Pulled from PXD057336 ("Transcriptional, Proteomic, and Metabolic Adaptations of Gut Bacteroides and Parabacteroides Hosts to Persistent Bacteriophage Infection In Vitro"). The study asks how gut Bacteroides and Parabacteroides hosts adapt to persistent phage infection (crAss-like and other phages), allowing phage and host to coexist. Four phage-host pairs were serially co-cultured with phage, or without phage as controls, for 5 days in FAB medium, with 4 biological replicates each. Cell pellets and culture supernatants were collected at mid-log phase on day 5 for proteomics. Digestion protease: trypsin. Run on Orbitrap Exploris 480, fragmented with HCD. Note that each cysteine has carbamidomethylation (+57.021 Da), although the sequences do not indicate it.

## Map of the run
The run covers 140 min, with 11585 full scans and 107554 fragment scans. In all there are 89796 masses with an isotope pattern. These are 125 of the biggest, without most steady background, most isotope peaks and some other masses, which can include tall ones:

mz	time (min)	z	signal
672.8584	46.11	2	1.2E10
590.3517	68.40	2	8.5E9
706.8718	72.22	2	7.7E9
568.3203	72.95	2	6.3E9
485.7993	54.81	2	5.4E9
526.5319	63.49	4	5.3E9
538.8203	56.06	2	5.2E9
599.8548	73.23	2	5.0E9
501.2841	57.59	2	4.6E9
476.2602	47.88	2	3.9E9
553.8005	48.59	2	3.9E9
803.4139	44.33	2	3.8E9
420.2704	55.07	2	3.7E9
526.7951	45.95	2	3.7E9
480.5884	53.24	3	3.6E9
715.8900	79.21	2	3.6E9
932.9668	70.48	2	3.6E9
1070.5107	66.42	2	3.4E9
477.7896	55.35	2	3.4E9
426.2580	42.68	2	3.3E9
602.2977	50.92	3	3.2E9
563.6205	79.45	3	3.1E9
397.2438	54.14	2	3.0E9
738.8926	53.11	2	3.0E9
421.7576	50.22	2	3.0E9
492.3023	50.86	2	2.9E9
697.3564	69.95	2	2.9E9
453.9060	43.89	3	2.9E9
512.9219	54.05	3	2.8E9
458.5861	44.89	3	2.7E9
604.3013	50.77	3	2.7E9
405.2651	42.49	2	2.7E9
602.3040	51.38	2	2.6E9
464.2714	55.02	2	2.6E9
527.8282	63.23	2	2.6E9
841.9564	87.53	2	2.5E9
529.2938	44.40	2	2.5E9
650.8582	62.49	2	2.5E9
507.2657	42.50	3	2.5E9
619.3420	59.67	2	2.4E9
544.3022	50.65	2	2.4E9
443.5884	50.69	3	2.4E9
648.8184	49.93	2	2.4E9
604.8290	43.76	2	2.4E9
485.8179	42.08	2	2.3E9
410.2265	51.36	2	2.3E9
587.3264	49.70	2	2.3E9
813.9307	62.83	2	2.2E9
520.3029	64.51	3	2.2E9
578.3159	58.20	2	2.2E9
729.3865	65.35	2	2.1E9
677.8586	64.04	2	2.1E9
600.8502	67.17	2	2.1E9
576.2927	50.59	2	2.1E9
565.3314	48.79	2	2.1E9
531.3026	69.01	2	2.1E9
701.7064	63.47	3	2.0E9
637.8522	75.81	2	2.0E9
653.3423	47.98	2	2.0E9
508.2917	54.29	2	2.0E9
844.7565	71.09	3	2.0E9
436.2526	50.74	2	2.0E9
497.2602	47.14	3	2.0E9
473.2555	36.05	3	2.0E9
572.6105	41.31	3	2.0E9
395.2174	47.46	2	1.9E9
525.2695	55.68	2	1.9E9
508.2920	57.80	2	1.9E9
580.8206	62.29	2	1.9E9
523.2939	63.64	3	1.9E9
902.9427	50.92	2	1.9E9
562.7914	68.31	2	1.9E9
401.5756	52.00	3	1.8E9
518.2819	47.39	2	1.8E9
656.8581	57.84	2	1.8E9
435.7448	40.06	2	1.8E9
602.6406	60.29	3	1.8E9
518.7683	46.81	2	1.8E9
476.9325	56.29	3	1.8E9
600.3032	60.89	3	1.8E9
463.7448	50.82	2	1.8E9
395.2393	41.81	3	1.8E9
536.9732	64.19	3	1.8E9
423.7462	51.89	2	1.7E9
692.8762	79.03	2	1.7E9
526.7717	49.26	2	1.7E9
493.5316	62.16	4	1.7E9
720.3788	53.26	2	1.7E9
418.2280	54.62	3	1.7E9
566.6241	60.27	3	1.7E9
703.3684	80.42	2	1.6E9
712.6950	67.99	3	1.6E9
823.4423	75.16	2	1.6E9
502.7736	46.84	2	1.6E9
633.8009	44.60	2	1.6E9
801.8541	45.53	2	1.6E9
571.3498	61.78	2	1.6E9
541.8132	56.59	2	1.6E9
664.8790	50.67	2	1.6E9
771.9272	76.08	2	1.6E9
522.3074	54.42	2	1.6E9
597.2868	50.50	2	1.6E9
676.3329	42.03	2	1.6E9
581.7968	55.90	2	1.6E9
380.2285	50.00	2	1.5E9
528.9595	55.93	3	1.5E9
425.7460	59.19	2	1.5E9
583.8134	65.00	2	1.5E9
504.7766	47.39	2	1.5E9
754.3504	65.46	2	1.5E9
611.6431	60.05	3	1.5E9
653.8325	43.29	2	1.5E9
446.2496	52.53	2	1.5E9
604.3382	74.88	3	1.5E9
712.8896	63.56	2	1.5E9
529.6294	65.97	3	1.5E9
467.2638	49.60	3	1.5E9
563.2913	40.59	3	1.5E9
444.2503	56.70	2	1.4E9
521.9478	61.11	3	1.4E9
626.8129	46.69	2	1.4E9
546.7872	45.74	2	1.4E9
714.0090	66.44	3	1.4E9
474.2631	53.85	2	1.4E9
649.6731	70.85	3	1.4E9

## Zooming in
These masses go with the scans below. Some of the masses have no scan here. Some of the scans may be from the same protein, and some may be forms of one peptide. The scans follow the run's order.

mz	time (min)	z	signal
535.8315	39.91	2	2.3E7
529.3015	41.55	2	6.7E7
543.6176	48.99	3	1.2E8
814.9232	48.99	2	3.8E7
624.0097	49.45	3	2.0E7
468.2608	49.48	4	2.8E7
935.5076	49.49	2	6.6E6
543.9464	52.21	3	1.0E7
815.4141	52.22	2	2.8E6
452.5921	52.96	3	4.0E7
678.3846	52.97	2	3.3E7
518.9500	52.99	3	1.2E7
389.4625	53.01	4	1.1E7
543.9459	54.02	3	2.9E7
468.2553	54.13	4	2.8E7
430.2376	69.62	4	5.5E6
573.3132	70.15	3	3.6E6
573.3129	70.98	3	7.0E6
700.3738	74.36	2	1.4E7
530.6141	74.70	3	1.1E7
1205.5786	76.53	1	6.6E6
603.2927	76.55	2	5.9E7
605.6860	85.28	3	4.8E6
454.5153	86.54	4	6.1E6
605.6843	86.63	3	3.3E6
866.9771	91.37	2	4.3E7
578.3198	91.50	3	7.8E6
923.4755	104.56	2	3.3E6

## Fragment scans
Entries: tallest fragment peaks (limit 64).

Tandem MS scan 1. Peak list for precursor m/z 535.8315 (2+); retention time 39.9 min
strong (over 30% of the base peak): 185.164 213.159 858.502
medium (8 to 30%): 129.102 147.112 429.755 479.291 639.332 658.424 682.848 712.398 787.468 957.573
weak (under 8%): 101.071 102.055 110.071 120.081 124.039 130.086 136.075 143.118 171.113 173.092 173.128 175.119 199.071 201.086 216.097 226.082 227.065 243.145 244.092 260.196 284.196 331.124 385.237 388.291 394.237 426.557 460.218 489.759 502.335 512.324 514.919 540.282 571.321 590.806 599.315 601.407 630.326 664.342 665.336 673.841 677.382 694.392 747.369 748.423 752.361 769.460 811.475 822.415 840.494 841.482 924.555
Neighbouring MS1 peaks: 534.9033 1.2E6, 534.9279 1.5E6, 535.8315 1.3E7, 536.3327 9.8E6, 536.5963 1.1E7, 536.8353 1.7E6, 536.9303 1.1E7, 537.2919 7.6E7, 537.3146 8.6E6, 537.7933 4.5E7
Ions assigned: 858.50 y8; 185.16 a2; 213.16 b2; 658.42 y6; 787.47 y7; 429.76 y8++; 479.29 y9++; 957.57 y9; 129.10 y1-H2O; 147.11 y1; 284.20 b3; 502.34 y4; 171.11 int. VA; 130.09 y1-NH3; 201.09 int. AE; 841.48 y8-NH3; 243.15 int. NK; 102.06 Imm-E; 173.09 int. AE-CO; 260.20 y2; 840.49 y8-H2O; 924.56 b9; 143.12 int. VA-CO; 811.48 b8; 769.46 y7-H2O; 601.41 y5; 388.29 y3; 394.24 y7++
Rank 1: IVAEGVNKLK
Est. probability: 0.99
Lower-ranked matches: -
Protein: Fe-S cluster assembly ATPase SufC (sufC, A0A412PJZ9, Bacteroides intestinalis)

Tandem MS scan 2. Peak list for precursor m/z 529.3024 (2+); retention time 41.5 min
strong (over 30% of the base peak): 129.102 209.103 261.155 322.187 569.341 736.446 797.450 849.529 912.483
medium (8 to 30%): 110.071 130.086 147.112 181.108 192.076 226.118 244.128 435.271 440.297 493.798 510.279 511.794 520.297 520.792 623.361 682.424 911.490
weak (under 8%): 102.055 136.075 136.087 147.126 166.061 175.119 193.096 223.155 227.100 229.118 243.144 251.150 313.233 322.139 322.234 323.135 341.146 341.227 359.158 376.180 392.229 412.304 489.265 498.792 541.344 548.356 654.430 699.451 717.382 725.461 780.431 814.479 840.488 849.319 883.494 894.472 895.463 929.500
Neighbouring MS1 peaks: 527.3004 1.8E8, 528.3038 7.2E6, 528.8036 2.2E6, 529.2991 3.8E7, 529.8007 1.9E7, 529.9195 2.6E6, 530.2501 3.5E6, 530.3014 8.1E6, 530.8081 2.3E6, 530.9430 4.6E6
Ions assigned: 797.45 b7; 129.10 y1-H2O; 261.16 y2; 569.34 b5; 147.11 y1; 911.49 b8; 520.79 precursor-NH3++; 682.42 b6; 244.13 y2-NH3; 440.30 b4; 130.09 y1-NH3; 520.30 precursor-H2O++; 376.18 y3; 489.27 y4; 654.43 a6; 341.23 b3; 359.16 y3-NH3; 541.34 a5; 894.47 b8-NH3; 243.14 y2-H2O; 883.49 y8-H2O; 412.30 a4; 229.12 int. VE; 313.23 a3; 102.06 Imm-E; 717.38 y6
Rank 1: RAIVELDNK
Est. probability: 0.99
Lower-ranked matches: -
Protein: Fe-S cluster assembly ATPase SufC (sufC, A0A412PJZ9, Bacteroides intestinalis)
Likely co-fragmented peptide: AHLILPTHR [z=2] - 175.12 y1; 209.10 b2; 322.19 b3; 435.27 b4; 510.28 y4; 548.36 b5; 623.36 y5; 736.45 y6; 849.53 y7

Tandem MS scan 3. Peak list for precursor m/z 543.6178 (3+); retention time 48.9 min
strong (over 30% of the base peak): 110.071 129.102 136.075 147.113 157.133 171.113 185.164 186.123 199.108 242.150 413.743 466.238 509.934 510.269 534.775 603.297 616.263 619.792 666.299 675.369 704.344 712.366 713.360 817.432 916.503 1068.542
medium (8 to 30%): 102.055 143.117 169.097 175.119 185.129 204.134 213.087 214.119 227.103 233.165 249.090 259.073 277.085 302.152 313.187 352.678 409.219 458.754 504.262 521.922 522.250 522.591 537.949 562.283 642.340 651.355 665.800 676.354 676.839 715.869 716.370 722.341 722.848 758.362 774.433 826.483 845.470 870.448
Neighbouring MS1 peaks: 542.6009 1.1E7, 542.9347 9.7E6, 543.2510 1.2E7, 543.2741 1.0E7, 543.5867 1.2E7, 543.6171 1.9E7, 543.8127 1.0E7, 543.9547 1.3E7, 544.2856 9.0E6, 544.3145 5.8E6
Ions assigned: 510.27 y13+++ iso1; 509.93 y13+++; 704.34 y5; 916.50 y7; 171.11 a2; 110.07 Imm-H; 817.43 y6; 603.30 y4; 199.11 b2; 466.24 y3; 136.08 Imm-Y; 713.36 b7; 102.06 Imm-E; 651.36 y11++; 716.37 y12++ iso1; 715.87 y12++; 302.15 y4++; 352.68 y5++; 642.34 y11-H2O++; 409.22 y6++; 458.75 y7++; 537.95 precursor-NH3+++; 175.12 y1
Rank 1: TPENGTIVITHYQR
Est. probability: 0.99
Lower-ranked matches: -
Protein: Fe-S cluster assembly ATPase SufC (sufC, A0A412PJZ9, Bacteroides intestinalis)
Likely co-fragmented peptide: VAAAVLADGTAK [z=2] - 147.11 y1; 242.15 b3; 313.19 b4; 562.28 y6; 675.37 y7; 774.43 y8; 845.47 y9

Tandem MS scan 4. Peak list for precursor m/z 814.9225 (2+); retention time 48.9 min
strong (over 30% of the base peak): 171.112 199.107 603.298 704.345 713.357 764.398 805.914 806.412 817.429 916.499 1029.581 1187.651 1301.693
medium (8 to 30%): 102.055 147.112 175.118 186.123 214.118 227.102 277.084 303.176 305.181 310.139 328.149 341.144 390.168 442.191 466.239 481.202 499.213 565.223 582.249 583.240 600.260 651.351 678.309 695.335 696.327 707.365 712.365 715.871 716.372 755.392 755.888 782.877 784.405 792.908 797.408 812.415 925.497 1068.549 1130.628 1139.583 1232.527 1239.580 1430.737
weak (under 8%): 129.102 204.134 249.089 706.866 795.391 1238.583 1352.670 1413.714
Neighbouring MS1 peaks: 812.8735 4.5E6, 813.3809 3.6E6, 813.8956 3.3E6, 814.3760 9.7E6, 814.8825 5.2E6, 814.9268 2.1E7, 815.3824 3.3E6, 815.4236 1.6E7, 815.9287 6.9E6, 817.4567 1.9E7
The same neutral mass as scan 3, at another charge and at about the same time. Recurring here: that scan's y1, y3, y4, y5, y6, y7, y11++ and y12++.
Ions assigned: 916.50 y7; 806.41 precursor-NH3++; 704.35 y5; 817.43 y6; 1029.58 y8; 764.40 y13++; 1187.65 y10; 805.91 precursor-H2O++; 199.11 b2; 1301.69 y11; 603.30 y4; 171.11 a2; 1130.63 y9; 1430.74 y12; 466.24 y3; 175.12 y1; 328.15 b3; 695.34 b7-H2O; 442.19 b4; 499.21 b5; 755.89 y13-NH3++; 600.26 b6; 812.42 b8; 582.25 b6-H2O; 651.35 y11++; 102.06 Imm-E; 716.37 y12++ iso1; 715.87 y12++; 303.18 y2; 227.10 int. PE; 310.14 b3-H2O; 481.20 b5-H2O; 341.14 int. PEN; 755.39 y13-H2O++; 925.50 b9; 795.39 b8-NH3; 706.87 y12-H2O++; 1413.71 y12-NH3
Rank 1: TPENGTIVITHYQR
Est. probability: 0.99
Lower-ranked matches: -
Protein: Fe-S cluster assembly ATPase SufC (sufC, A0A412PJZ9, Bacteroides intestinalis)
Likely co-fragmented peptide: M(ox)EISNTSHPFYTGK [z=2] - 147.11 y1; 204.13 y2; 277.08 b2; 305.18 y3; 390.17 b3; 712.37 y6; 1238.58 y11

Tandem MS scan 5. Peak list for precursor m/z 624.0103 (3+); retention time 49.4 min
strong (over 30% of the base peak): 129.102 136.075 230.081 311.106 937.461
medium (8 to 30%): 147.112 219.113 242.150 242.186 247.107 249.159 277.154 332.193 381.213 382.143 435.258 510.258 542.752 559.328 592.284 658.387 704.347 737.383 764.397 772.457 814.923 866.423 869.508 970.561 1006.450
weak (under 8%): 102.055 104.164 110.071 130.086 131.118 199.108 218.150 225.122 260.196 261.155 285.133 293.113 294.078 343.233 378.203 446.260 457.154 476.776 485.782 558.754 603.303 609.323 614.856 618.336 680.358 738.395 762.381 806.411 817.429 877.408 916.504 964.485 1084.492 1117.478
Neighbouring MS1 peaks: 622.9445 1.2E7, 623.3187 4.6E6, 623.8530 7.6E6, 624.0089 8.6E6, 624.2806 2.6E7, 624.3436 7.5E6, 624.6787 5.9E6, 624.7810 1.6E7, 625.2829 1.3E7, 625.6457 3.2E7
Compared with scan 3, the neutral mass is about 241.18 Da heavier. Shared peaks include that scan's y4, y5, y6 and y7.
Ions assigned: 136.08 Imm-Y; 764.40 y13++; 814.92 y14++; 242.19 b2; 704.35 y5; 817.43 y6; 916.50 y7; 110.07 Imm-H; 343.23 b3; 603.30 y4; 806.41 y14-NH3++; 618.34 precursor-NH3+++; 102.06 Imm-E
Rank 1: LKTPENGTIVITHYQR
Est. probability: 0.90
Lower-ranked matches: -
Protein: Fe-S cluster assembly ATPase SufC (sufC, A0A412PJZ9, Bacteroides intestinalis)
Likely co-fragmented peptide: YM(ox)AEGAVEYAK [z=2] - 147.11 y1; 218.15 y2; 311.11 b2; 381.21 y3; 382.14 b3; 510.26 y4; 609.32 y5; 680.36 y6; 737.38 y7; 866.42 y8; 937.46 y9; 1084.49 y10

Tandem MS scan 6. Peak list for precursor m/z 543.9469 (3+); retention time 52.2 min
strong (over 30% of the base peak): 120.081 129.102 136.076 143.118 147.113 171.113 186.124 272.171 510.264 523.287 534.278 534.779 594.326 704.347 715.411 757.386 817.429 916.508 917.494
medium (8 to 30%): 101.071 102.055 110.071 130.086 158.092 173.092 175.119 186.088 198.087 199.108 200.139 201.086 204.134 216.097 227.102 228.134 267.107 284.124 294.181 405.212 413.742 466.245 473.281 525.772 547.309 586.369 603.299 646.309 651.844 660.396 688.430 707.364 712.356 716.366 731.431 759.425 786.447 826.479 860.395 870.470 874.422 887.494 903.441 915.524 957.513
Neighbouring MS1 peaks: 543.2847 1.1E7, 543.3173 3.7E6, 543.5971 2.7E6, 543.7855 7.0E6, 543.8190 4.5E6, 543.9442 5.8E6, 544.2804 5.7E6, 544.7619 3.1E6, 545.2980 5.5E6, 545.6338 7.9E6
Compared with scan 3, this peptide measures about 0.99 Da heavier. The peaks in common include scan 3's b2, y1, y3, y4, y5, y6 and y7. Shifted by that mass, divided by the ion's charge: scan 3's y11++ to 651.84, y12++ to 716.37, y13+++ to 510.26.
Ions assigned: 136.08 Imm-Y; 171.11 a2; 594.33 y10++; 510.26 y13+++; 916.51 y7; 704.35 y5; 817.43 y6; 110.07 Imm-H; 175.12 y1; 603.30 y4; 101.07 Imm-Q; 199.11 b2; 716.37 y12++; 651.84 y11++; 102.06 Imm-E; 466.25 y3; 707.36 y12-H2O++; 158.09 y1-NH3
Rank 1: TPEN(deam)GTIVITHYQR
Est. probability: 0.98
Lower-ranked matches: -
Protein: Fe-S cluster assembly ATPase SufC (sufC, A0A412PJZ9, Bacteroides intestinalis)

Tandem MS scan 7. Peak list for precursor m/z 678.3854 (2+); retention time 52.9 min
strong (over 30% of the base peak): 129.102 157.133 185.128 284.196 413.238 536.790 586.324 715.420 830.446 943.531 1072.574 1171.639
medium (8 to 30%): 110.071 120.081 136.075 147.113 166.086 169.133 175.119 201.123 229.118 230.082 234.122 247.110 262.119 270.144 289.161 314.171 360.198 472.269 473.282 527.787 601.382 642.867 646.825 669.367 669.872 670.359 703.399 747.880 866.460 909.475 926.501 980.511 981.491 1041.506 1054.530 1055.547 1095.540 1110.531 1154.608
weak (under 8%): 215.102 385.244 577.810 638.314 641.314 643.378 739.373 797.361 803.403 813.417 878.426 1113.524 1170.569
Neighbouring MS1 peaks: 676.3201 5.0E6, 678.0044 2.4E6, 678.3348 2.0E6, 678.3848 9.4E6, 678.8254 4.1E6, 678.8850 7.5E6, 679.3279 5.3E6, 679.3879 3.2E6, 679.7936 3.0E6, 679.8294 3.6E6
Ions assigned: 586.32 y10++; 185.13 b2; 1072.57 y9; 157.13 a2; 830.45 y7; 1171.64 y10; 943.53 y8; 715.42 y6; 536.79 y9++; 284.20 b3; 413.24 b4; 229.12 int. VE; 360.20 y3; 473.28 y4; 472.27 y8++; 669.87 precursor-NH3++; 175.12 y1; 642.87 y11++; 201.12 int. VE-CO; 866.46 b8-NH3; 601.38 y5; 527.79 y9-H2O++; 1055.55 y9-NH3; 1154.61 y10-NH3; 926.50 y8-NH3; 289.16 y2; 577.81 y10-NH3++; 813.42 y7-NH3; 385.24 a4
Rank 1: AIVELDNKLANR
Est. probability: 0.99
Lower-ranked matches: -
Protein: Fe-S cluster assembly ATPase SufC (sufC, A0A412PJZ9, Bacteroides intestinalis)

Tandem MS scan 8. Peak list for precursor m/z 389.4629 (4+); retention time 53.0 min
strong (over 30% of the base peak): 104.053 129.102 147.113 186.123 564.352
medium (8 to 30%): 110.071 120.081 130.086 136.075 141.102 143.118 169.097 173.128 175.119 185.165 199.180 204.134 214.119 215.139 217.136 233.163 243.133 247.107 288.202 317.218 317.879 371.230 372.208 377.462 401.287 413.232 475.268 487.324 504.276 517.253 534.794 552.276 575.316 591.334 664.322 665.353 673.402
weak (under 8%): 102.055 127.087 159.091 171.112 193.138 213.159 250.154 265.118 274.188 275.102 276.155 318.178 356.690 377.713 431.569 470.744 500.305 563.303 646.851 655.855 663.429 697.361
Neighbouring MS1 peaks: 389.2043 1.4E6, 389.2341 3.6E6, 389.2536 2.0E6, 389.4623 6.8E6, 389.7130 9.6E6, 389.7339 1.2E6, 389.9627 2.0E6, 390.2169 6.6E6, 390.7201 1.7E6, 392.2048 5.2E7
Ions assigned: 186.12 y2-H2O; 104.05 Imm-M; 129.10 y1-H2O; 147.11 y1; 110.07 Imm-H; 504.28 y5; 591.33 y11++; 575.32 y6; 534.79 y10++; 475.27 y13+++; 130.09 y1-NH3; 371.23 int. EIK; 204.13 y2; 413.23 y8++; 217.14 a2; 318.18 y3; 470.74 y9++; 646.85 y12-H2O++; 655.86 y12++; 356.69 y7++; 102.06 Imm-E
Rank 1: MLEIKDLHASVNGK
Est. probability: 0.99
Lower-ranked matches: -
Protein: Fe-S cluster assembly ATPase SufC (sufC, A0A412PJZ9, Bacteroides intestinalis)

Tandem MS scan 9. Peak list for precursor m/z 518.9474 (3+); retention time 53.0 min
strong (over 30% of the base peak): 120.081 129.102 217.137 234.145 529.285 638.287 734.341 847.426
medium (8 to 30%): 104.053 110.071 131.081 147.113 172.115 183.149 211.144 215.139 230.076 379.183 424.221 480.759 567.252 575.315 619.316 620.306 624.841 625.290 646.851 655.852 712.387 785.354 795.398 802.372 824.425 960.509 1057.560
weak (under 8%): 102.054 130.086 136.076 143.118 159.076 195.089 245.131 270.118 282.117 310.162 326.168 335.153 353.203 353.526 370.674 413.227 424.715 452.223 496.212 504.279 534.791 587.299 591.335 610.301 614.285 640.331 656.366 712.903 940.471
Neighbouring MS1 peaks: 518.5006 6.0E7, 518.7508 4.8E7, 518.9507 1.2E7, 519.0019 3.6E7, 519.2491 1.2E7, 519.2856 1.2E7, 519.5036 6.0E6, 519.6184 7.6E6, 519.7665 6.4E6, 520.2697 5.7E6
Same neutral mass as scan 8, at another charge and at about the same time. Shared peaks include that scan's y1, y5, y6, y8++, y10++, y11++ and y12++.
Ions assigned: 129.10 y1-H2O; 217.14 a2; 110.07 Imm-H; 104.05 Imm-M; 147.11 y1; 712.39 y7; 646.85 y12-H2O++; 655.85 y12++; 575.32 y6; 534.79 y10++; 245.13 b2; 102.05 Imm-E; 940.47 y9; 130.09 y1-NH3; 591.34 y11++; 504.28 y5; 413.23 y8++
Rank 1: MLEIKDLHASVNGK
Est. probability: 0.99
Lower-ranked matches: -
Protein: Fe-S cluster assembly ATPase SufC (sufC, A0A412PJZ9, Bacteroides intestinalis)
Likely co-fragmented peptide: ASGHVDAFNDPLIDNRDSK [z=4] - 159.08 b2; 234.15 y2; 452.22 b5; 567.25 b6; 619.32 y5; 638.29 b7; 734.34 y6; 785.35 b8; 847.43 y7; 960.51 y8; 1057.56 y9

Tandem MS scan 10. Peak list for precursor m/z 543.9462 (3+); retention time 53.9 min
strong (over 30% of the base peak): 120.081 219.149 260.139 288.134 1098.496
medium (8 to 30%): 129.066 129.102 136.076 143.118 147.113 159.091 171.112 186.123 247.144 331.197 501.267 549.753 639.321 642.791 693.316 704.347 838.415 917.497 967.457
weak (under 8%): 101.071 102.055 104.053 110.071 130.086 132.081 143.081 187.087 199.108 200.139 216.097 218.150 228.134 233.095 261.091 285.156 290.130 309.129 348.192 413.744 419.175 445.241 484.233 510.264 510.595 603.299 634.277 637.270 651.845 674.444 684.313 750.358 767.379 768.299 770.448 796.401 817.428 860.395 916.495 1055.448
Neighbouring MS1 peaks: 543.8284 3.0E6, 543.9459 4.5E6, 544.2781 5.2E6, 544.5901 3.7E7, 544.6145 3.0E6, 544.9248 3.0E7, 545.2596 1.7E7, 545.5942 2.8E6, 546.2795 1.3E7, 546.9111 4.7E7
Same precursor as scan 6, but 2 min later. Shared peaks include that scan's b2, y4, y5, y6, y7, y11++ and y13+++.
Ions assigned: 136.08 Imm-Y; 171.11 a2; 704.35 y5; 510.60 y13+++ iso1; 510.26 y13+++; 817.43 y6; 102.06 Imm-E; 916.50 y7; 101.07 Imm-Q; 110.07 Imm-H; 603.30 y4; 199.11 b2; 651.85 y11++
Rank 1: TPEN(deam)GTIVITHYQR
Est. probability: 0.80
Lower-ranked matches: something unlisted (confidence 0.20)
Protein: Fe-S cluster assembly ATPase SufC (sufC, A0A412PJZ9, Bacteroides intestinalis), if the peptide is right

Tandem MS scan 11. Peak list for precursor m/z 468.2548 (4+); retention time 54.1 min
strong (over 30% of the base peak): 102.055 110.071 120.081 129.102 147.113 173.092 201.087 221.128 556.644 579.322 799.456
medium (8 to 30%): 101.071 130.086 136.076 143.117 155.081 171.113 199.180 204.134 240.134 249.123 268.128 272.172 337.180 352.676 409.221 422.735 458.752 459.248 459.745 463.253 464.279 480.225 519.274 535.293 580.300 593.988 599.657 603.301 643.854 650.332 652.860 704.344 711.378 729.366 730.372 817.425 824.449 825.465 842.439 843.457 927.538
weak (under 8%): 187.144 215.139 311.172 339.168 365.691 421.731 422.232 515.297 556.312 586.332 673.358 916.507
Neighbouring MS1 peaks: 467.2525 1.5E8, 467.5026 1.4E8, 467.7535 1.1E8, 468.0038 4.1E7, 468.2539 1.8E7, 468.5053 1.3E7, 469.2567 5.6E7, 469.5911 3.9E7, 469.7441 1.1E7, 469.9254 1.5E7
The same neutral mass as scan 5, at another charge, but 5 min later. Shared peaks include scan 5's y4, y5, y6 and y7.
Ions assigned: 102.06 Imm-E; 110.07 Imm-H; 704.34 y5; 136.08 Imm-Y; 817.43 y6; 458.75 y7++; 101.07 Imm-Q; 352.68 y5++; 409.22 y6++; 603.30 y4; 515.30 y8++; 916.51 y7
Rank 1: LKTPENGTIVITHYQR
Est. probability: 0.90
Lower-ranked matches: -
Protein: Fe-S cluster assembly ATPase SufC (sufC, A0A412PJZ9, Bacteroides intestinalis)

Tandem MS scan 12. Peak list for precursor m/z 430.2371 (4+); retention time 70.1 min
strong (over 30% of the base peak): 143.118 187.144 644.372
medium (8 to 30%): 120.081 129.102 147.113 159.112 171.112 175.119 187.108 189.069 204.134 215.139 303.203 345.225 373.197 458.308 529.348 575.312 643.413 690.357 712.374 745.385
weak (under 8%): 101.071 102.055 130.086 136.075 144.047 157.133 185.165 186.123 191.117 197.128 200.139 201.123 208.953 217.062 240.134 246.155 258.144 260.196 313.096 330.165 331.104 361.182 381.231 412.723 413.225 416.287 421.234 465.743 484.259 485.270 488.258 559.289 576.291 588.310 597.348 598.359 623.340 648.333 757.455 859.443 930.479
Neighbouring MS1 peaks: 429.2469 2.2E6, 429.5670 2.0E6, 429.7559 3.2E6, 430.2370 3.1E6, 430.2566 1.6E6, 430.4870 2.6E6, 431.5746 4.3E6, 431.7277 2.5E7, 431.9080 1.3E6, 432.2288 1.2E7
Ions assigned: 120.08 Imm-F; 147.11 y1; 204.13 y3++; 129.10 y1-H2O; 260.20 y2; 412.72 b7++; 623.34 y5; 130.09 y1-NH3; 102.06 Imm-E; 136.08 Imm-Y
Rank 1: KYNHLPALSASEFLK
Est. probability: 0.90
Lower-ranked matches: -
Protein: Fe-S cluster assembly ATPase SufC (sufC, A0A412PJZ9, Bacteroides intestinalis)
Likely co-fragmented peptide: GLSVAFDLATHR [z=3] - 171.11 b2; 175.12 y1; 258.14 b3; 413.23 y3; 484.26 y4; 597.35 y5; 712.37 y6; 859.44 y7; 930.48 y8

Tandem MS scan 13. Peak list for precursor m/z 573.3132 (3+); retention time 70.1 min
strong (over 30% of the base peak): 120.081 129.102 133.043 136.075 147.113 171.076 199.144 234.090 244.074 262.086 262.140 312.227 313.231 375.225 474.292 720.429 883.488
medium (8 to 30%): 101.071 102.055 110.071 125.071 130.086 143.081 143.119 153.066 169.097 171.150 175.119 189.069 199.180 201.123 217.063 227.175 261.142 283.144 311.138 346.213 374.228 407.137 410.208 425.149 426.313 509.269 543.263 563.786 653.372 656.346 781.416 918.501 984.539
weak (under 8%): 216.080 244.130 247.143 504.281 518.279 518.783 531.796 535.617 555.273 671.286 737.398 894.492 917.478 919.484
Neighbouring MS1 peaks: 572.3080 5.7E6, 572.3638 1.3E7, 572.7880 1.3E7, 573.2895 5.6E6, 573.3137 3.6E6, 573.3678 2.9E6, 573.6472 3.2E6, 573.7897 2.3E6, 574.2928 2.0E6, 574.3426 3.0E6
Ions assigned: 136.08 Imm-Y; 147.11 y1; 129.10 y1-H2O; 120.08 Imm-F; 130.09 y1-NH3; 110.07 Imm-H; 781.42 y7; 656.35 b5; 543.26 b4; 102.06 Imm-E; 531.80 y10++; 894.49 y8
Rank 1: KYNHLPALSASEFLK
Est. probability: 0.90
Lower-ranked matches: -
Protein: Fe-S cluster assembly ATPase SufC (sufC, A0A412PJZ9, Bacteroides intestinalis)
Likely co-fragmented peptide: CTYFVVIDK [z=2] - 262.09 b2; 262.14 y2; 375.23 y3; 425.15 b3; 474.29 y4; 671.29 b5; 720.43 y6; 883.49 y7; 984.54 y8

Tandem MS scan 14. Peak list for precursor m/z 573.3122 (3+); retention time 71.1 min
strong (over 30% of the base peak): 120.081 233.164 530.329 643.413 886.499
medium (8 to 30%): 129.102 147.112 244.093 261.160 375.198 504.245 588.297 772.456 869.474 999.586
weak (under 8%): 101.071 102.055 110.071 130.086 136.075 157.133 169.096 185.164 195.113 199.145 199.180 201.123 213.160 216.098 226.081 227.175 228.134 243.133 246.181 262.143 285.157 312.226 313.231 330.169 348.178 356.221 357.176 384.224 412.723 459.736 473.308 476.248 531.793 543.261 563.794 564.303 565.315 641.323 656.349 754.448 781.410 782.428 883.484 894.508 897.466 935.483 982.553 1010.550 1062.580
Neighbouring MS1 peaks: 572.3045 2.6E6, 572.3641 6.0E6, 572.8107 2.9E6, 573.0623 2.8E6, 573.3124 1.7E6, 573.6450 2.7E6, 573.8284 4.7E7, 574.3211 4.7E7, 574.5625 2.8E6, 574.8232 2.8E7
The same precursor as scan 13. The peaks in common include that scan's b4, b5, y1, y7 and y10++.
Ions assigned: 120.08 Imm-F; 129.10 y1-H2O; 147.11 y1; 136.08 Imm-Y; 781.41 y7; 102.06 Imm-E; 130.09 y1-NH3; 656.35 b5; 543.26 b4; 110.07 Imm-H; 412.72 b7++; 531.79 y10++; 1062.58 y10
Rank 1: KYNHLPALSASEFLK
Est. probability: 0.90
Lower-ranked matches: -
Protein: Fe-S cluster assembly ATPase SufC (sufC, A0A412PJZ9, Bacteroides intestinalis)
Likely co-fragmented peptide: FLNEIGGGIVK [z=2] - 246.18 y2; 261.16 b2; 473.31 y5; 504.25 b4; 530.33 y6; 643.41 y7; 772.46 y8; 886.50 y9; 999.59 y10

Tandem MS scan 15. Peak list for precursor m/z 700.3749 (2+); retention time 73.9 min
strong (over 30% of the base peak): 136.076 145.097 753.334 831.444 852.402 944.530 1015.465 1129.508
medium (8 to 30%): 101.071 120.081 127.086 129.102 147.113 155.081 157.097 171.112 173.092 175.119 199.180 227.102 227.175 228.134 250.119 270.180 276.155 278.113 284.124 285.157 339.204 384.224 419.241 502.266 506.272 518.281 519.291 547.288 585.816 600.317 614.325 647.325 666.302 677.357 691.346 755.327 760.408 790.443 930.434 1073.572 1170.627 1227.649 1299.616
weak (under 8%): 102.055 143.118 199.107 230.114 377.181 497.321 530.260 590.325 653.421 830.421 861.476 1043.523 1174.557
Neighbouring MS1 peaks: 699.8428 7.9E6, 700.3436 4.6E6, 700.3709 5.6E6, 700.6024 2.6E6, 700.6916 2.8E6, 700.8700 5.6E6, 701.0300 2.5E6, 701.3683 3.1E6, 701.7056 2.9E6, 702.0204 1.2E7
Ions assigned: 831.44 y7; 145.10 a2; 944.53 y8; 760.41 y6; 1227.65 y11; 585.82 y10++; 129.10 y1-H2O; 173.09 b2; 284.12 int. GPE; 1073.57 y9; 155.08 b2-H2O; 647.33 y5; 147.11 y1; 1170.63 y10; 518.28 y4; 614.33 y11++; 276.16 y2; 230.11 b3; 102.06 Imm-E
Rank 1: TAGPELALELEEK
Est. probability: 0.90
Lower-ranked matches: -
Protein: Fe-S cluster assembly ATPase SufC (sufC, A0A412PJZ9, Bacteroides intestinalis)
Likely co-fragmented peptide: VGLNYVSCSPFR [z=2] - 157.10 b2; 175.12 y1; 270.18 b3; 384.22 b4; 419.24 y3; 506.27 y4; 547.29 b5; 666.30 y5; 753.33 y6; 852.40 y7; 1015.47 y8; 1129.51 y9; 1299.62 y11

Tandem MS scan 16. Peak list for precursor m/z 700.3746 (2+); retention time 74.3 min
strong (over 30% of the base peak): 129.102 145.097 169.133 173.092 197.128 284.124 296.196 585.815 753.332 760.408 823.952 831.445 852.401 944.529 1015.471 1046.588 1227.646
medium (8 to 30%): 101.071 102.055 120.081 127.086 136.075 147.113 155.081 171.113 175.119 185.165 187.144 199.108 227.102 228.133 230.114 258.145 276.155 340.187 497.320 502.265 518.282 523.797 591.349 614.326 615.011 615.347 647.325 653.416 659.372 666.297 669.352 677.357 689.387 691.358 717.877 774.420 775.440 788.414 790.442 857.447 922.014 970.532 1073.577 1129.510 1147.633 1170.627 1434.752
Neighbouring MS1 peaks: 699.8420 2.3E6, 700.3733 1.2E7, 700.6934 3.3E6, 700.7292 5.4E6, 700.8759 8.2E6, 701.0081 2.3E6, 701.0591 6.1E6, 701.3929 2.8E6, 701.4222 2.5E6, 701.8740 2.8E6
Same precursor as scan 15 and at about the same time. Shared peaks include that scan's y6, y7, y8, y9, y10, y10++, y11 and y11++.
Ions assigned: 831.45 y7; 944.53 y8; 145.10 a2; 585.82 y10++; 760.41 y6; 1227.65 y11; 284.12 int. GPE; 173.09 b2; 129.10 y1-H2O; 1073.58 y9; 647.33 y5; 155.08 b2-H2O; 147.11 y1; 1170.63 y10; 518.28 y4; 614.33 y11++; 691.36 precursor-H2O++; 276.16 y2; 230.11 b3; 102.06 Imm-E; 258.15 y2-H2O; 340.19 int. PEL
Rank 1: TAGPELALELEEK
Est. probability: 0.90
Lower-ranked matches: -
Protein: Fe-S cluster assembly ATPase SufC (sufC, A0A412PJZ9, Bacteroides intestinalis)
Likely co-fragmented peptide: VGLNYVSCSPFR [z=2] - 175.12 y1; 753.33 y6; 852.40 y7; 1015.47 y8; 1129.51 y9

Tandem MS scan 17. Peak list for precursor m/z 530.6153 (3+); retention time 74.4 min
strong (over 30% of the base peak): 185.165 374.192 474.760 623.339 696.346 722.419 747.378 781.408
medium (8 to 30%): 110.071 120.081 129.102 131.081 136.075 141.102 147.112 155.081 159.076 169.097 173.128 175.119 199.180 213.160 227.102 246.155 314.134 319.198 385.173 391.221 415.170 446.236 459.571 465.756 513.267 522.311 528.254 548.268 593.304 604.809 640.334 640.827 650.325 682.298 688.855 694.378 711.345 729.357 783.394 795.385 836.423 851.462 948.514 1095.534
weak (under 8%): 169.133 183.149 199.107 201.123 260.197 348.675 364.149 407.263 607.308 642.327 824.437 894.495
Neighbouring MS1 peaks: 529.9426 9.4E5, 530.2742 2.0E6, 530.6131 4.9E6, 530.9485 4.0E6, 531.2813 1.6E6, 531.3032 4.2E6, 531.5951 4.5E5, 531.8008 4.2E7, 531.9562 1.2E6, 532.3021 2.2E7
Compared with scan 14, the neutral mass is about 128.09 Da lighter. Recurring here: scan 14's y1 and y7. Shifted by that mass, divided by the ion's charge: that scan's b4 to 415.17 (b3 here), b5 to 528.25 (b4 here), b7++ to 348.68 (b6++ here).
Ions assigned: 474.76 y9-NH3++; 781.41 y7; 623.34 y5; 696.35 b6; 136.08 Imm-Y; 694.38 y6; 528.25 b4; 120.08 Imm-F; 948.51 y9-NH3; 129.10 y1-H2O; 415.17 b3; 147.11 y1; 110.07 Imm-H; 407.26 y3; 260.20 y2; 348.68 b6++; 894.50 y8; 364.15 int. SEF
Rank 1: YNHLPALSASEFLK
Est. probability: 0.99
Lower-ranked matches: -
Protein: Fe-S cluster assembly ATPase SufC (sufC, A0A412PJZ9, Bacteroides intestinalis)

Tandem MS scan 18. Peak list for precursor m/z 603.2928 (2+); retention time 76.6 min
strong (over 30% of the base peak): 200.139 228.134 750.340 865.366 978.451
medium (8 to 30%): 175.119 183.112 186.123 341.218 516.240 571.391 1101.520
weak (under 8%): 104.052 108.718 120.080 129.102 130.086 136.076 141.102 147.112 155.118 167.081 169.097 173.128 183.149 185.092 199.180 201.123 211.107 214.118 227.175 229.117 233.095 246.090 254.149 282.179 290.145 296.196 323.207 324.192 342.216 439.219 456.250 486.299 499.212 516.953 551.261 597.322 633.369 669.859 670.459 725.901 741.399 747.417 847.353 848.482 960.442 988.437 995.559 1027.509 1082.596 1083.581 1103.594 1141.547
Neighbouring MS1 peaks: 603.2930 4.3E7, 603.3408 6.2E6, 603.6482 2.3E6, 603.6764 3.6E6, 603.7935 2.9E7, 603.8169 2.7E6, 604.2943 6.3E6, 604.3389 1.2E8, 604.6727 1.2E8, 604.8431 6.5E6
Ions assigned: 200.14 a2; 865.37 y7; 978.45 y8; 228.13 b2; 750.34 y6; 516.24 y4; 341.22 b3; 175.12 y1; 290.15 y2; 120.08 Imm-F; 201.12 int. LD-CO; 499.21 y4-NH3; 324.19 b3-NH3; 199.18 int. LL-CO; 960.44 y8-H2O; 847.35 y7-H2O; 229.12 int. LD; 323.21 b3-H2O; 185.09 int. SP; 211.11 b2-NH3; 227.18 int. LL; 439.22 b4-NH3; 167.08 int. SP-H2O
Rank 1: NLLDFSPEDR
Est. probability: 0.99
Lower-ranked matches: -
Protein: Fe-S cluster assembly ATPase SufC (sufC, A0A412PJZ9, Bacteroides intestinalis)

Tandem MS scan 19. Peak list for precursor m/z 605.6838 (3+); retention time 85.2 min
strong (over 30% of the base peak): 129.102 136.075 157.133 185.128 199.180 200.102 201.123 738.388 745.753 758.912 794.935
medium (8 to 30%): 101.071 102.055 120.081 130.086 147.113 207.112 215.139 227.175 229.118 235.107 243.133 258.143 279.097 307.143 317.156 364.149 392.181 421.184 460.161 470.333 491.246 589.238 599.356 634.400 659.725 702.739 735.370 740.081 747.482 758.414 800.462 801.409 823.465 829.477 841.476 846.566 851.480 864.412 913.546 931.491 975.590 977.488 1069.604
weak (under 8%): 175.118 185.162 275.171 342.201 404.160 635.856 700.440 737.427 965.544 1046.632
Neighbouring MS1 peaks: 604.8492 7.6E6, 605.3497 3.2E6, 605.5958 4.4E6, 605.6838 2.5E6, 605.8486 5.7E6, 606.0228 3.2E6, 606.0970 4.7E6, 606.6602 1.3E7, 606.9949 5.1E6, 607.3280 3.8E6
Ions assigned: 129.10 y1-H2O; 794.94 y13++; 136.08 Imm-Y; 199.18 a2; 1069.60 y9; 147.11 y1; 227.18 b2; 130.09 y1-NH3; 599.36 y10++; 851.48 y14++; 392.18 int. LDY; 342.20 b3; 737.43 y12++
Rank 1: LLDYIKPDVVHVLYK
Est. probability: 0.90
Lower-ranked matches: -
Protein: Fe-S cluster assembly ATPase SufC (sufC, A0A412PJZ9, Bacteroides intestinalis)
Likely co-fragmented peptide: GLKLEQATIEMLGTADK [z=3] - 491.25 y5; 735.37 y7; 841.48 b8; 864.41 y8

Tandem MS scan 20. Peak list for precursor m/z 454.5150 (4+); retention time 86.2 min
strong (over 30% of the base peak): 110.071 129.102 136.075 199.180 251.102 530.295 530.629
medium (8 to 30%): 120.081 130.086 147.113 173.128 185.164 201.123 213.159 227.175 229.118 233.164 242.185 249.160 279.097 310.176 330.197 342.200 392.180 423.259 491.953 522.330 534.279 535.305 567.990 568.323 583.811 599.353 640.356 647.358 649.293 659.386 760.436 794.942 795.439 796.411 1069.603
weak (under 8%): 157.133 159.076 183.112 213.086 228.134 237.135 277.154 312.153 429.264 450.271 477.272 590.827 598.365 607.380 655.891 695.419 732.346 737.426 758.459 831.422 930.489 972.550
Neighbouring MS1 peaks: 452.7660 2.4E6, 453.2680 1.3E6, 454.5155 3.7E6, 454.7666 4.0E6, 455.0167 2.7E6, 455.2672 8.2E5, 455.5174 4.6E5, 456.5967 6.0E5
Same neutral mass as scan 19, in a different charge state. The peaks in common include that scan's b2, b3, y1, y9, y10++, y12++ and y13++.
Ions assigned: 129.10 y1-H2O; 199.18 a2; 136.08 Imm-Y; 530.63 y13+++ iso1; 110.07 Imm-H; 530.30 y13+++; 251.10 int. DY-CO; 1069.60 y9; 147.11 y1; 535.31 y9++; 599.35 y10++; 568.32 y14+++ iso1; 659.39 y5; 279.10 int. DY; 310.18 y2; 130.09 y1-NH3; 227.18 b2; 330.20 y5++; 795.44 y13++ iso1; 567.99 y14+++; 794.94 y13++; 229.12 int. LD; 201.12 int. LD-CO; 491.95 y12+++; 522.33 y4; 249.16 int. YI-CO; 392.18 int. LDY; 423.26 y3; 647.36 b11++; 185.16 int. VL-CO; 213.16 int. VL; 342.20 b3; 242.19 int. IK; 737.43 y12++; 312.15 int. PDV; 213.09 int. PD; 972.55 y8; 758.46 y6; 237.14 int. VH; 277.15 int. YI; 429.26 y7++; 655.89 y11++
Rank 1: LLDYIKPDVVHVLYK
Est. probability: 0.99
Lower-ranked matches: -
Protein: Fe-S cluster assembly ATPase SufC (sufC, A0A412PJZ9, Bacteroides intestinalis)

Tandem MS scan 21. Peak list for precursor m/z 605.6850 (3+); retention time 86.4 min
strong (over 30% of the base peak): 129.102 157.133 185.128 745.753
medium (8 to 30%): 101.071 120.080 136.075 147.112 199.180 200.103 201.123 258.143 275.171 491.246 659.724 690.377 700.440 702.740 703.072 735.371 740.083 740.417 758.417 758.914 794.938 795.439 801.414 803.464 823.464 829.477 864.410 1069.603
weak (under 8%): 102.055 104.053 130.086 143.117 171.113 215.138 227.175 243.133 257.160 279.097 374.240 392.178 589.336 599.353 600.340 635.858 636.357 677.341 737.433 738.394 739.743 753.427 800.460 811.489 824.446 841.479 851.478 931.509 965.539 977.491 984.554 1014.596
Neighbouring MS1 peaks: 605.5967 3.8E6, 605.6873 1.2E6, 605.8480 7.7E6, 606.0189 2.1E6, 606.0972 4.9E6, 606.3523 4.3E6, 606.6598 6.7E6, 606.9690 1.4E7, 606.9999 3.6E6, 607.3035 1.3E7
The same neutral mass as scan 20, in a different charge state and at about the same time. Recurring here: scan 20's b2, y1, y9, y10++, y12++ and y13++.
Ions assigned: 129.10 y1-H2O; 199.18 a2; 147.11 y1; 795.44 y13++ iso1; 1069.60 y9; 794.94 y13++; 136.08 Imm-Y; 130.09 y1-NH3; 227.18 b2; 851.48 y14++; 599.35 y10++; 737.43 y12++; 600.34 b5-H2O
Rank 1: LLDYIKPDVVHVLYK
Est. probability: 0.99
Lower-ranked matches: -
Protein: Fe-S cluster assembly ATPase SufC (sufC, A0A412PJZ9, Bacteroides intestinalis)
Likely co-fragmented peptide: GLKLEQATIEMLGTADK [z=3] - 171.11 b2; 491.25 y5; 735.37 y7; 841.48 b8; 864.41 y8; 977.49 y9

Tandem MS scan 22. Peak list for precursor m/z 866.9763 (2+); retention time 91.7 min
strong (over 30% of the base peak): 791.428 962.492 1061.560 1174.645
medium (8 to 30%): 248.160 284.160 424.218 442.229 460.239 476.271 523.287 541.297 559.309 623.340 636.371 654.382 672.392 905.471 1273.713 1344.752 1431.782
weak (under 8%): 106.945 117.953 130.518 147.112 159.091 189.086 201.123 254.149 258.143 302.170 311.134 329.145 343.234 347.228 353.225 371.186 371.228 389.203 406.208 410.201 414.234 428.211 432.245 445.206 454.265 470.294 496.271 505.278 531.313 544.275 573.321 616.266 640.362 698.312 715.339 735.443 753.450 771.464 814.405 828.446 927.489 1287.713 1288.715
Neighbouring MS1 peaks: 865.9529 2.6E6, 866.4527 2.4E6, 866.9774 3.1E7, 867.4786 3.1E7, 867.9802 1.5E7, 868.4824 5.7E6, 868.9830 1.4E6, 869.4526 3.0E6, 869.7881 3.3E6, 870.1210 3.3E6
Ions assigned: 962.49 y9; 1174.65 y11; 1061.56 y10; 791.43 y7; 1273.71 y12; 442.23 b5-H2O; 905.47 y8; 559.31 b6; 541.30 b6-H2O; 284.16 b3-H2O; 460.24 b5; 654.38 b7-H2O; 672.39 b7; 1431.78 y14; 1344.75 y13; 476.27 y4; 623.34 y5; 248.16 y2; 371.23 int. LSAV; 347.23 y3; 258.14 int. SAV; 189.09 b2; 389.20 b4; 753.45 b8-H2O; 531.31 a6; 771.46 b8; 544.28 int. PAFEV; 302.17 b3; 445.21 int. PAFE; 147.11 y1; 432.25 a5; 201.12 int. LS
Rank 1: STLSAVLVGNPAFEVTK
Est. probability: 0.99
Lower-ranked matches: -
Protein: Fe-S cluster assembly ATPase SufC (sufC, A0A412PJZ9, Bacteroides intestinalis)

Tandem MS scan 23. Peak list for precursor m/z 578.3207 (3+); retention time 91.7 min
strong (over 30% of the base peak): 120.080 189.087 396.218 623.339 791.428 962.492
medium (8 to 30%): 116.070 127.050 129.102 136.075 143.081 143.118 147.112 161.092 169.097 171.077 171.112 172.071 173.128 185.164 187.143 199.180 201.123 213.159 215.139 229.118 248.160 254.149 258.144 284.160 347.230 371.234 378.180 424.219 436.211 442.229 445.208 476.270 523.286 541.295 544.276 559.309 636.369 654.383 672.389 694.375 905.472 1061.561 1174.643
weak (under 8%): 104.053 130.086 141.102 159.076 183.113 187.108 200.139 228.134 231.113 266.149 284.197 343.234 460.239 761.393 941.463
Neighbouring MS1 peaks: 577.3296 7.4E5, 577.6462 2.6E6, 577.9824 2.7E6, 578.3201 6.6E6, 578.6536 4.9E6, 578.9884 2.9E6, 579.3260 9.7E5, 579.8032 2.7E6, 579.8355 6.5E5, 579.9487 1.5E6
The same neutral mass as scan 22, at another charge and at about the same time. Recurring here: scan 22's y3, y4, y5, y7, y8, y9, y10 and y11.
Ions assigned: 791.43 y7; 396.22 y7++; 962.49 y9; 120.08 Imm-F; 189.09 b2; 623.34 y5; 161.09 a2; 284.16 b3-H2O; 201.12 int. LS; 694.38 y6; 129.10 y1-H2O; 116.07 y2-NH3++; 258.14 int. SAV; 1061.56 y10; 147.11 y1; 559.31 b6; 185.16 int. VL-CO; 187.14 int. TL-CO; 541.30 b6-H2O; 442.23 b5-H2O; 213.16 int. VL; 173.13 int. LS-CO; 248.16 y2; 445.21 int. PAFE; 169.10 int. PA; 672.39 b7; 905.47 y8; 171.08 b2-H2O; 654.38 b7-H2O; 347.23 y3; 229.12 int. EV; 1174.64 y11; 172.07 int. GN; 544.28 int. PAFEV; 476.27 y4; 215.14 int. TL; 143.12 int. AV-CO; 171.11 int. AV; 284.20 int. AVL; 460.24 b5; 183.11 int. LS-H2O; 141.10 int. PA-CO; 159.08 int. SA; 130.09 y1-NH3
Rank 1: STLSAVLVGNPAFEVTK
Est. probability: 0.99
Lower-ranked matches: -
Protein: Fe-S cluster assembly ATPase SufC (sufC, A0A412PJZ9, Bacteroides intestinalis)

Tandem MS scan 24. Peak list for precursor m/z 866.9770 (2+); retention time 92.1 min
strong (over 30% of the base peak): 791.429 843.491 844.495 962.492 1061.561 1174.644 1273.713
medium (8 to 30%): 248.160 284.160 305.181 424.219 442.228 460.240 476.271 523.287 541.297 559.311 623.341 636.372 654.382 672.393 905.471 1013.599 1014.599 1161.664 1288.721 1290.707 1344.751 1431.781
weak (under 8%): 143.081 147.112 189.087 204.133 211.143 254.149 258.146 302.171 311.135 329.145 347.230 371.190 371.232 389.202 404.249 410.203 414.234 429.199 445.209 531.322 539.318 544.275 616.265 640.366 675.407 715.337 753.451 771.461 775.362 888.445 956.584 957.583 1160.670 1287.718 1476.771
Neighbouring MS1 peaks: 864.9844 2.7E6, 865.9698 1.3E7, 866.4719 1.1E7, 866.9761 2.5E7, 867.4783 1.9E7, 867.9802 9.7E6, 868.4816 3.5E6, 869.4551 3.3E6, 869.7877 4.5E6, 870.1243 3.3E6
Same neutral mass as scan 23, in a different charge state and at about the same time. Recurring here: scan 23's y3, y4, y5, y7, y8, y9, y10 and y11.
Ions assigned: 962.49 y9; 1174.64 y11; 1061.56 y10; 791.43 y7; 1273.71 y12; 442.23 b5-H2O; 541.30 b6-H2O; 905.47 y8; 559.31 b6; 460.24 b5; 284.16 b3-H2O; 654.38 b7-H2O; 1344.75 y13; 672.39 b7; 1431.78 y14; 623.34 y5; 248.16 y2; 476.27 y4; 258.15 int. SAV; 189.09 b2; 544.28 int. PAFEV; 347.23 y3; 371.19 b4-H2O; 389.20 b4; 147.11 y1; 888.45 y8-NH3; 445.21 int. PAFE; 302.17 b3; 753.45 b8-H2O; 771.46 b8
Rank 1: STLSAVLVGNPAFEVTK
Est. probability: 0.99
Lower-ranked matches: -
Protein: Fe-S cluster assembly ATPase SufC (sufC, A0A412PJZ9, Bacteroides intestinalis)
Likely co-fragmented peptide: AALGEEFGLPAGTLVTGK [z=2] - 143.08 b2; 204.13 y2; 305.18 y3; 404.25 y4; 675.41 y7; 775.36 b8; 843.49 y9; 1013.60 y11; 1160.67 y12

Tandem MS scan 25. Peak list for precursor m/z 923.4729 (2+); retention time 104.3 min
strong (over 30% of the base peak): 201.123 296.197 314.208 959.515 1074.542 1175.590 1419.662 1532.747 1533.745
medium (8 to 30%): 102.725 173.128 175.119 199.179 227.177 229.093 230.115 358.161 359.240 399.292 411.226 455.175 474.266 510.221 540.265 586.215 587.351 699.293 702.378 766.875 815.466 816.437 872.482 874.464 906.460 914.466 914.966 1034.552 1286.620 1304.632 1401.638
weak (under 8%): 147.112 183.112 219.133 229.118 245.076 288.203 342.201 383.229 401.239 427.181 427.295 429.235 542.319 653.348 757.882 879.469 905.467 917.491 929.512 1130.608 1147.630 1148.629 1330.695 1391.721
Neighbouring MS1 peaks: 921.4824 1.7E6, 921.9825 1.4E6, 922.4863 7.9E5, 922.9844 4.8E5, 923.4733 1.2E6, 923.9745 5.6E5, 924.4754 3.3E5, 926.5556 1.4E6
Ions assigned: 1419.66 y13; 296.20 b3-H2O; 1175.59 y11; 959.52 y9; 1074.54 y10; 314.21 b3; 201.12 b2; 1533.75 y14 iso1; 1532.75 y14; 1304.63 y12; 872.48 y8; 702.38 y6; 359.24 y3; 587.35 y5; 175.12 y1; 474.27 y4; 914.97 precursor-NH3++; 766.88 y14++; 173.13 a2; 914.47 precursor-H2O++; 199.18 int. IL-CO; 815.47 y7; 1401.64 y13-H2O; 358.16 int. LDE; 227.18 int. IL; 1286.62 y12-H2O; 427.30 b4; 429.24 int. SILD; 653.35 b6-H2O; 229.12 int. LD; 245.08 int. DE; 542.32 b5; 342.20 int. ILD; 183.11 b2-H2O; 288.20 y2
Rank 1: LSILDETDSGLDIDALR
Est. probability: 0.99
Lower-ranked matches: -
Protein: Fe-S cluster assembly ATPase SufC (sufC, A0A412PJZ9, Bacteroides intestinalis)

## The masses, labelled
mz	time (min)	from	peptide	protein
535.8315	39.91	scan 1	IVAEGVNKLK	sufC
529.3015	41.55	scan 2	RAIVELDNK	sufC
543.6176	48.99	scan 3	TPENGTIVITHYQR	sufC
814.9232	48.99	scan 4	TPENGTIVITHYQR	sufC
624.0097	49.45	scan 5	LKTPENGTIVITHYQR	sufC
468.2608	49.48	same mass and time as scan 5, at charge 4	LKTPENGTIVITHYQR	sufC
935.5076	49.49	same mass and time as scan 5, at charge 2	LKTPENGTIVITHYQR	sufC
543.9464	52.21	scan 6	TPEN(deam)GTIVITHYQR	sufC
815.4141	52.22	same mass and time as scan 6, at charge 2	TPEN(deam)GTIVITHYQR	sufC
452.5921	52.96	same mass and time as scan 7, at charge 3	AIVELDNKLANR	sufC
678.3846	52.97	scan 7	AIVELDNKLANR	sufC
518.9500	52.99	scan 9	MLEIKDLHASVNGK	sufC
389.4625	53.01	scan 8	MLEIKDLHASVNGK	sufC
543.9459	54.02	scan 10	TPEN(deam)GTIVITHYQR (uncertain)	sufC, if the peptide is right
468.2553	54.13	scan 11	LKTPENGTIVITHYQR	sufC
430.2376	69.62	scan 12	KYNHLPALSASEFLK	sufC
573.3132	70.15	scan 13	KYNHLPALSASEFLK	sufC
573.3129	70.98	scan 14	KYNHLPALSASEFLK	sufC
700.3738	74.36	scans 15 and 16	TAGPELALELEEK	sufC
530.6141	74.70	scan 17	YNHLPALSASEFLK	sufC
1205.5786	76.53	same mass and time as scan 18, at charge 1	NLLDFSPEDR	sufC
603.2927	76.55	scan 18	NLLDFSPEDR	sufC
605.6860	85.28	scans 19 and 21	LLDYIKPDVVHVLYK	sufC
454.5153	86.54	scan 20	LLDYIKPDVVHVLYK	sufC
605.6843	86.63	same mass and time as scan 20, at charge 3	LLDYIKPDVVHVLYK	sufC
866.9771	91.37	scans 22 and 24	STLSAVLVGNPAFEVTK	sufC
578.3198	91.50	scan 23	STLSAVLVGNPAFEVTK	sufC
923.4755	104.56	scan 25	LSILDETDSGLDIDALR	sufC

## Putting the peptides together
- Scans 1, 2, 3, 4, 5, 6, 7, 8, 9, 11, 12, 13, 14, 15, 16, 17, 18, 19, 20, 21, 22, 23, 24 and 25: 13 peptides of Fe-S cluster assembly ATPase SufC (sufC, A0A412PJZ9, Bacteroides intestinalis). These scans cover residues 1-14, 41-57, 66-75, 108-122, 128-140, 166-221 and 227-239 of its 250 residues. Scan 10 may belong here too.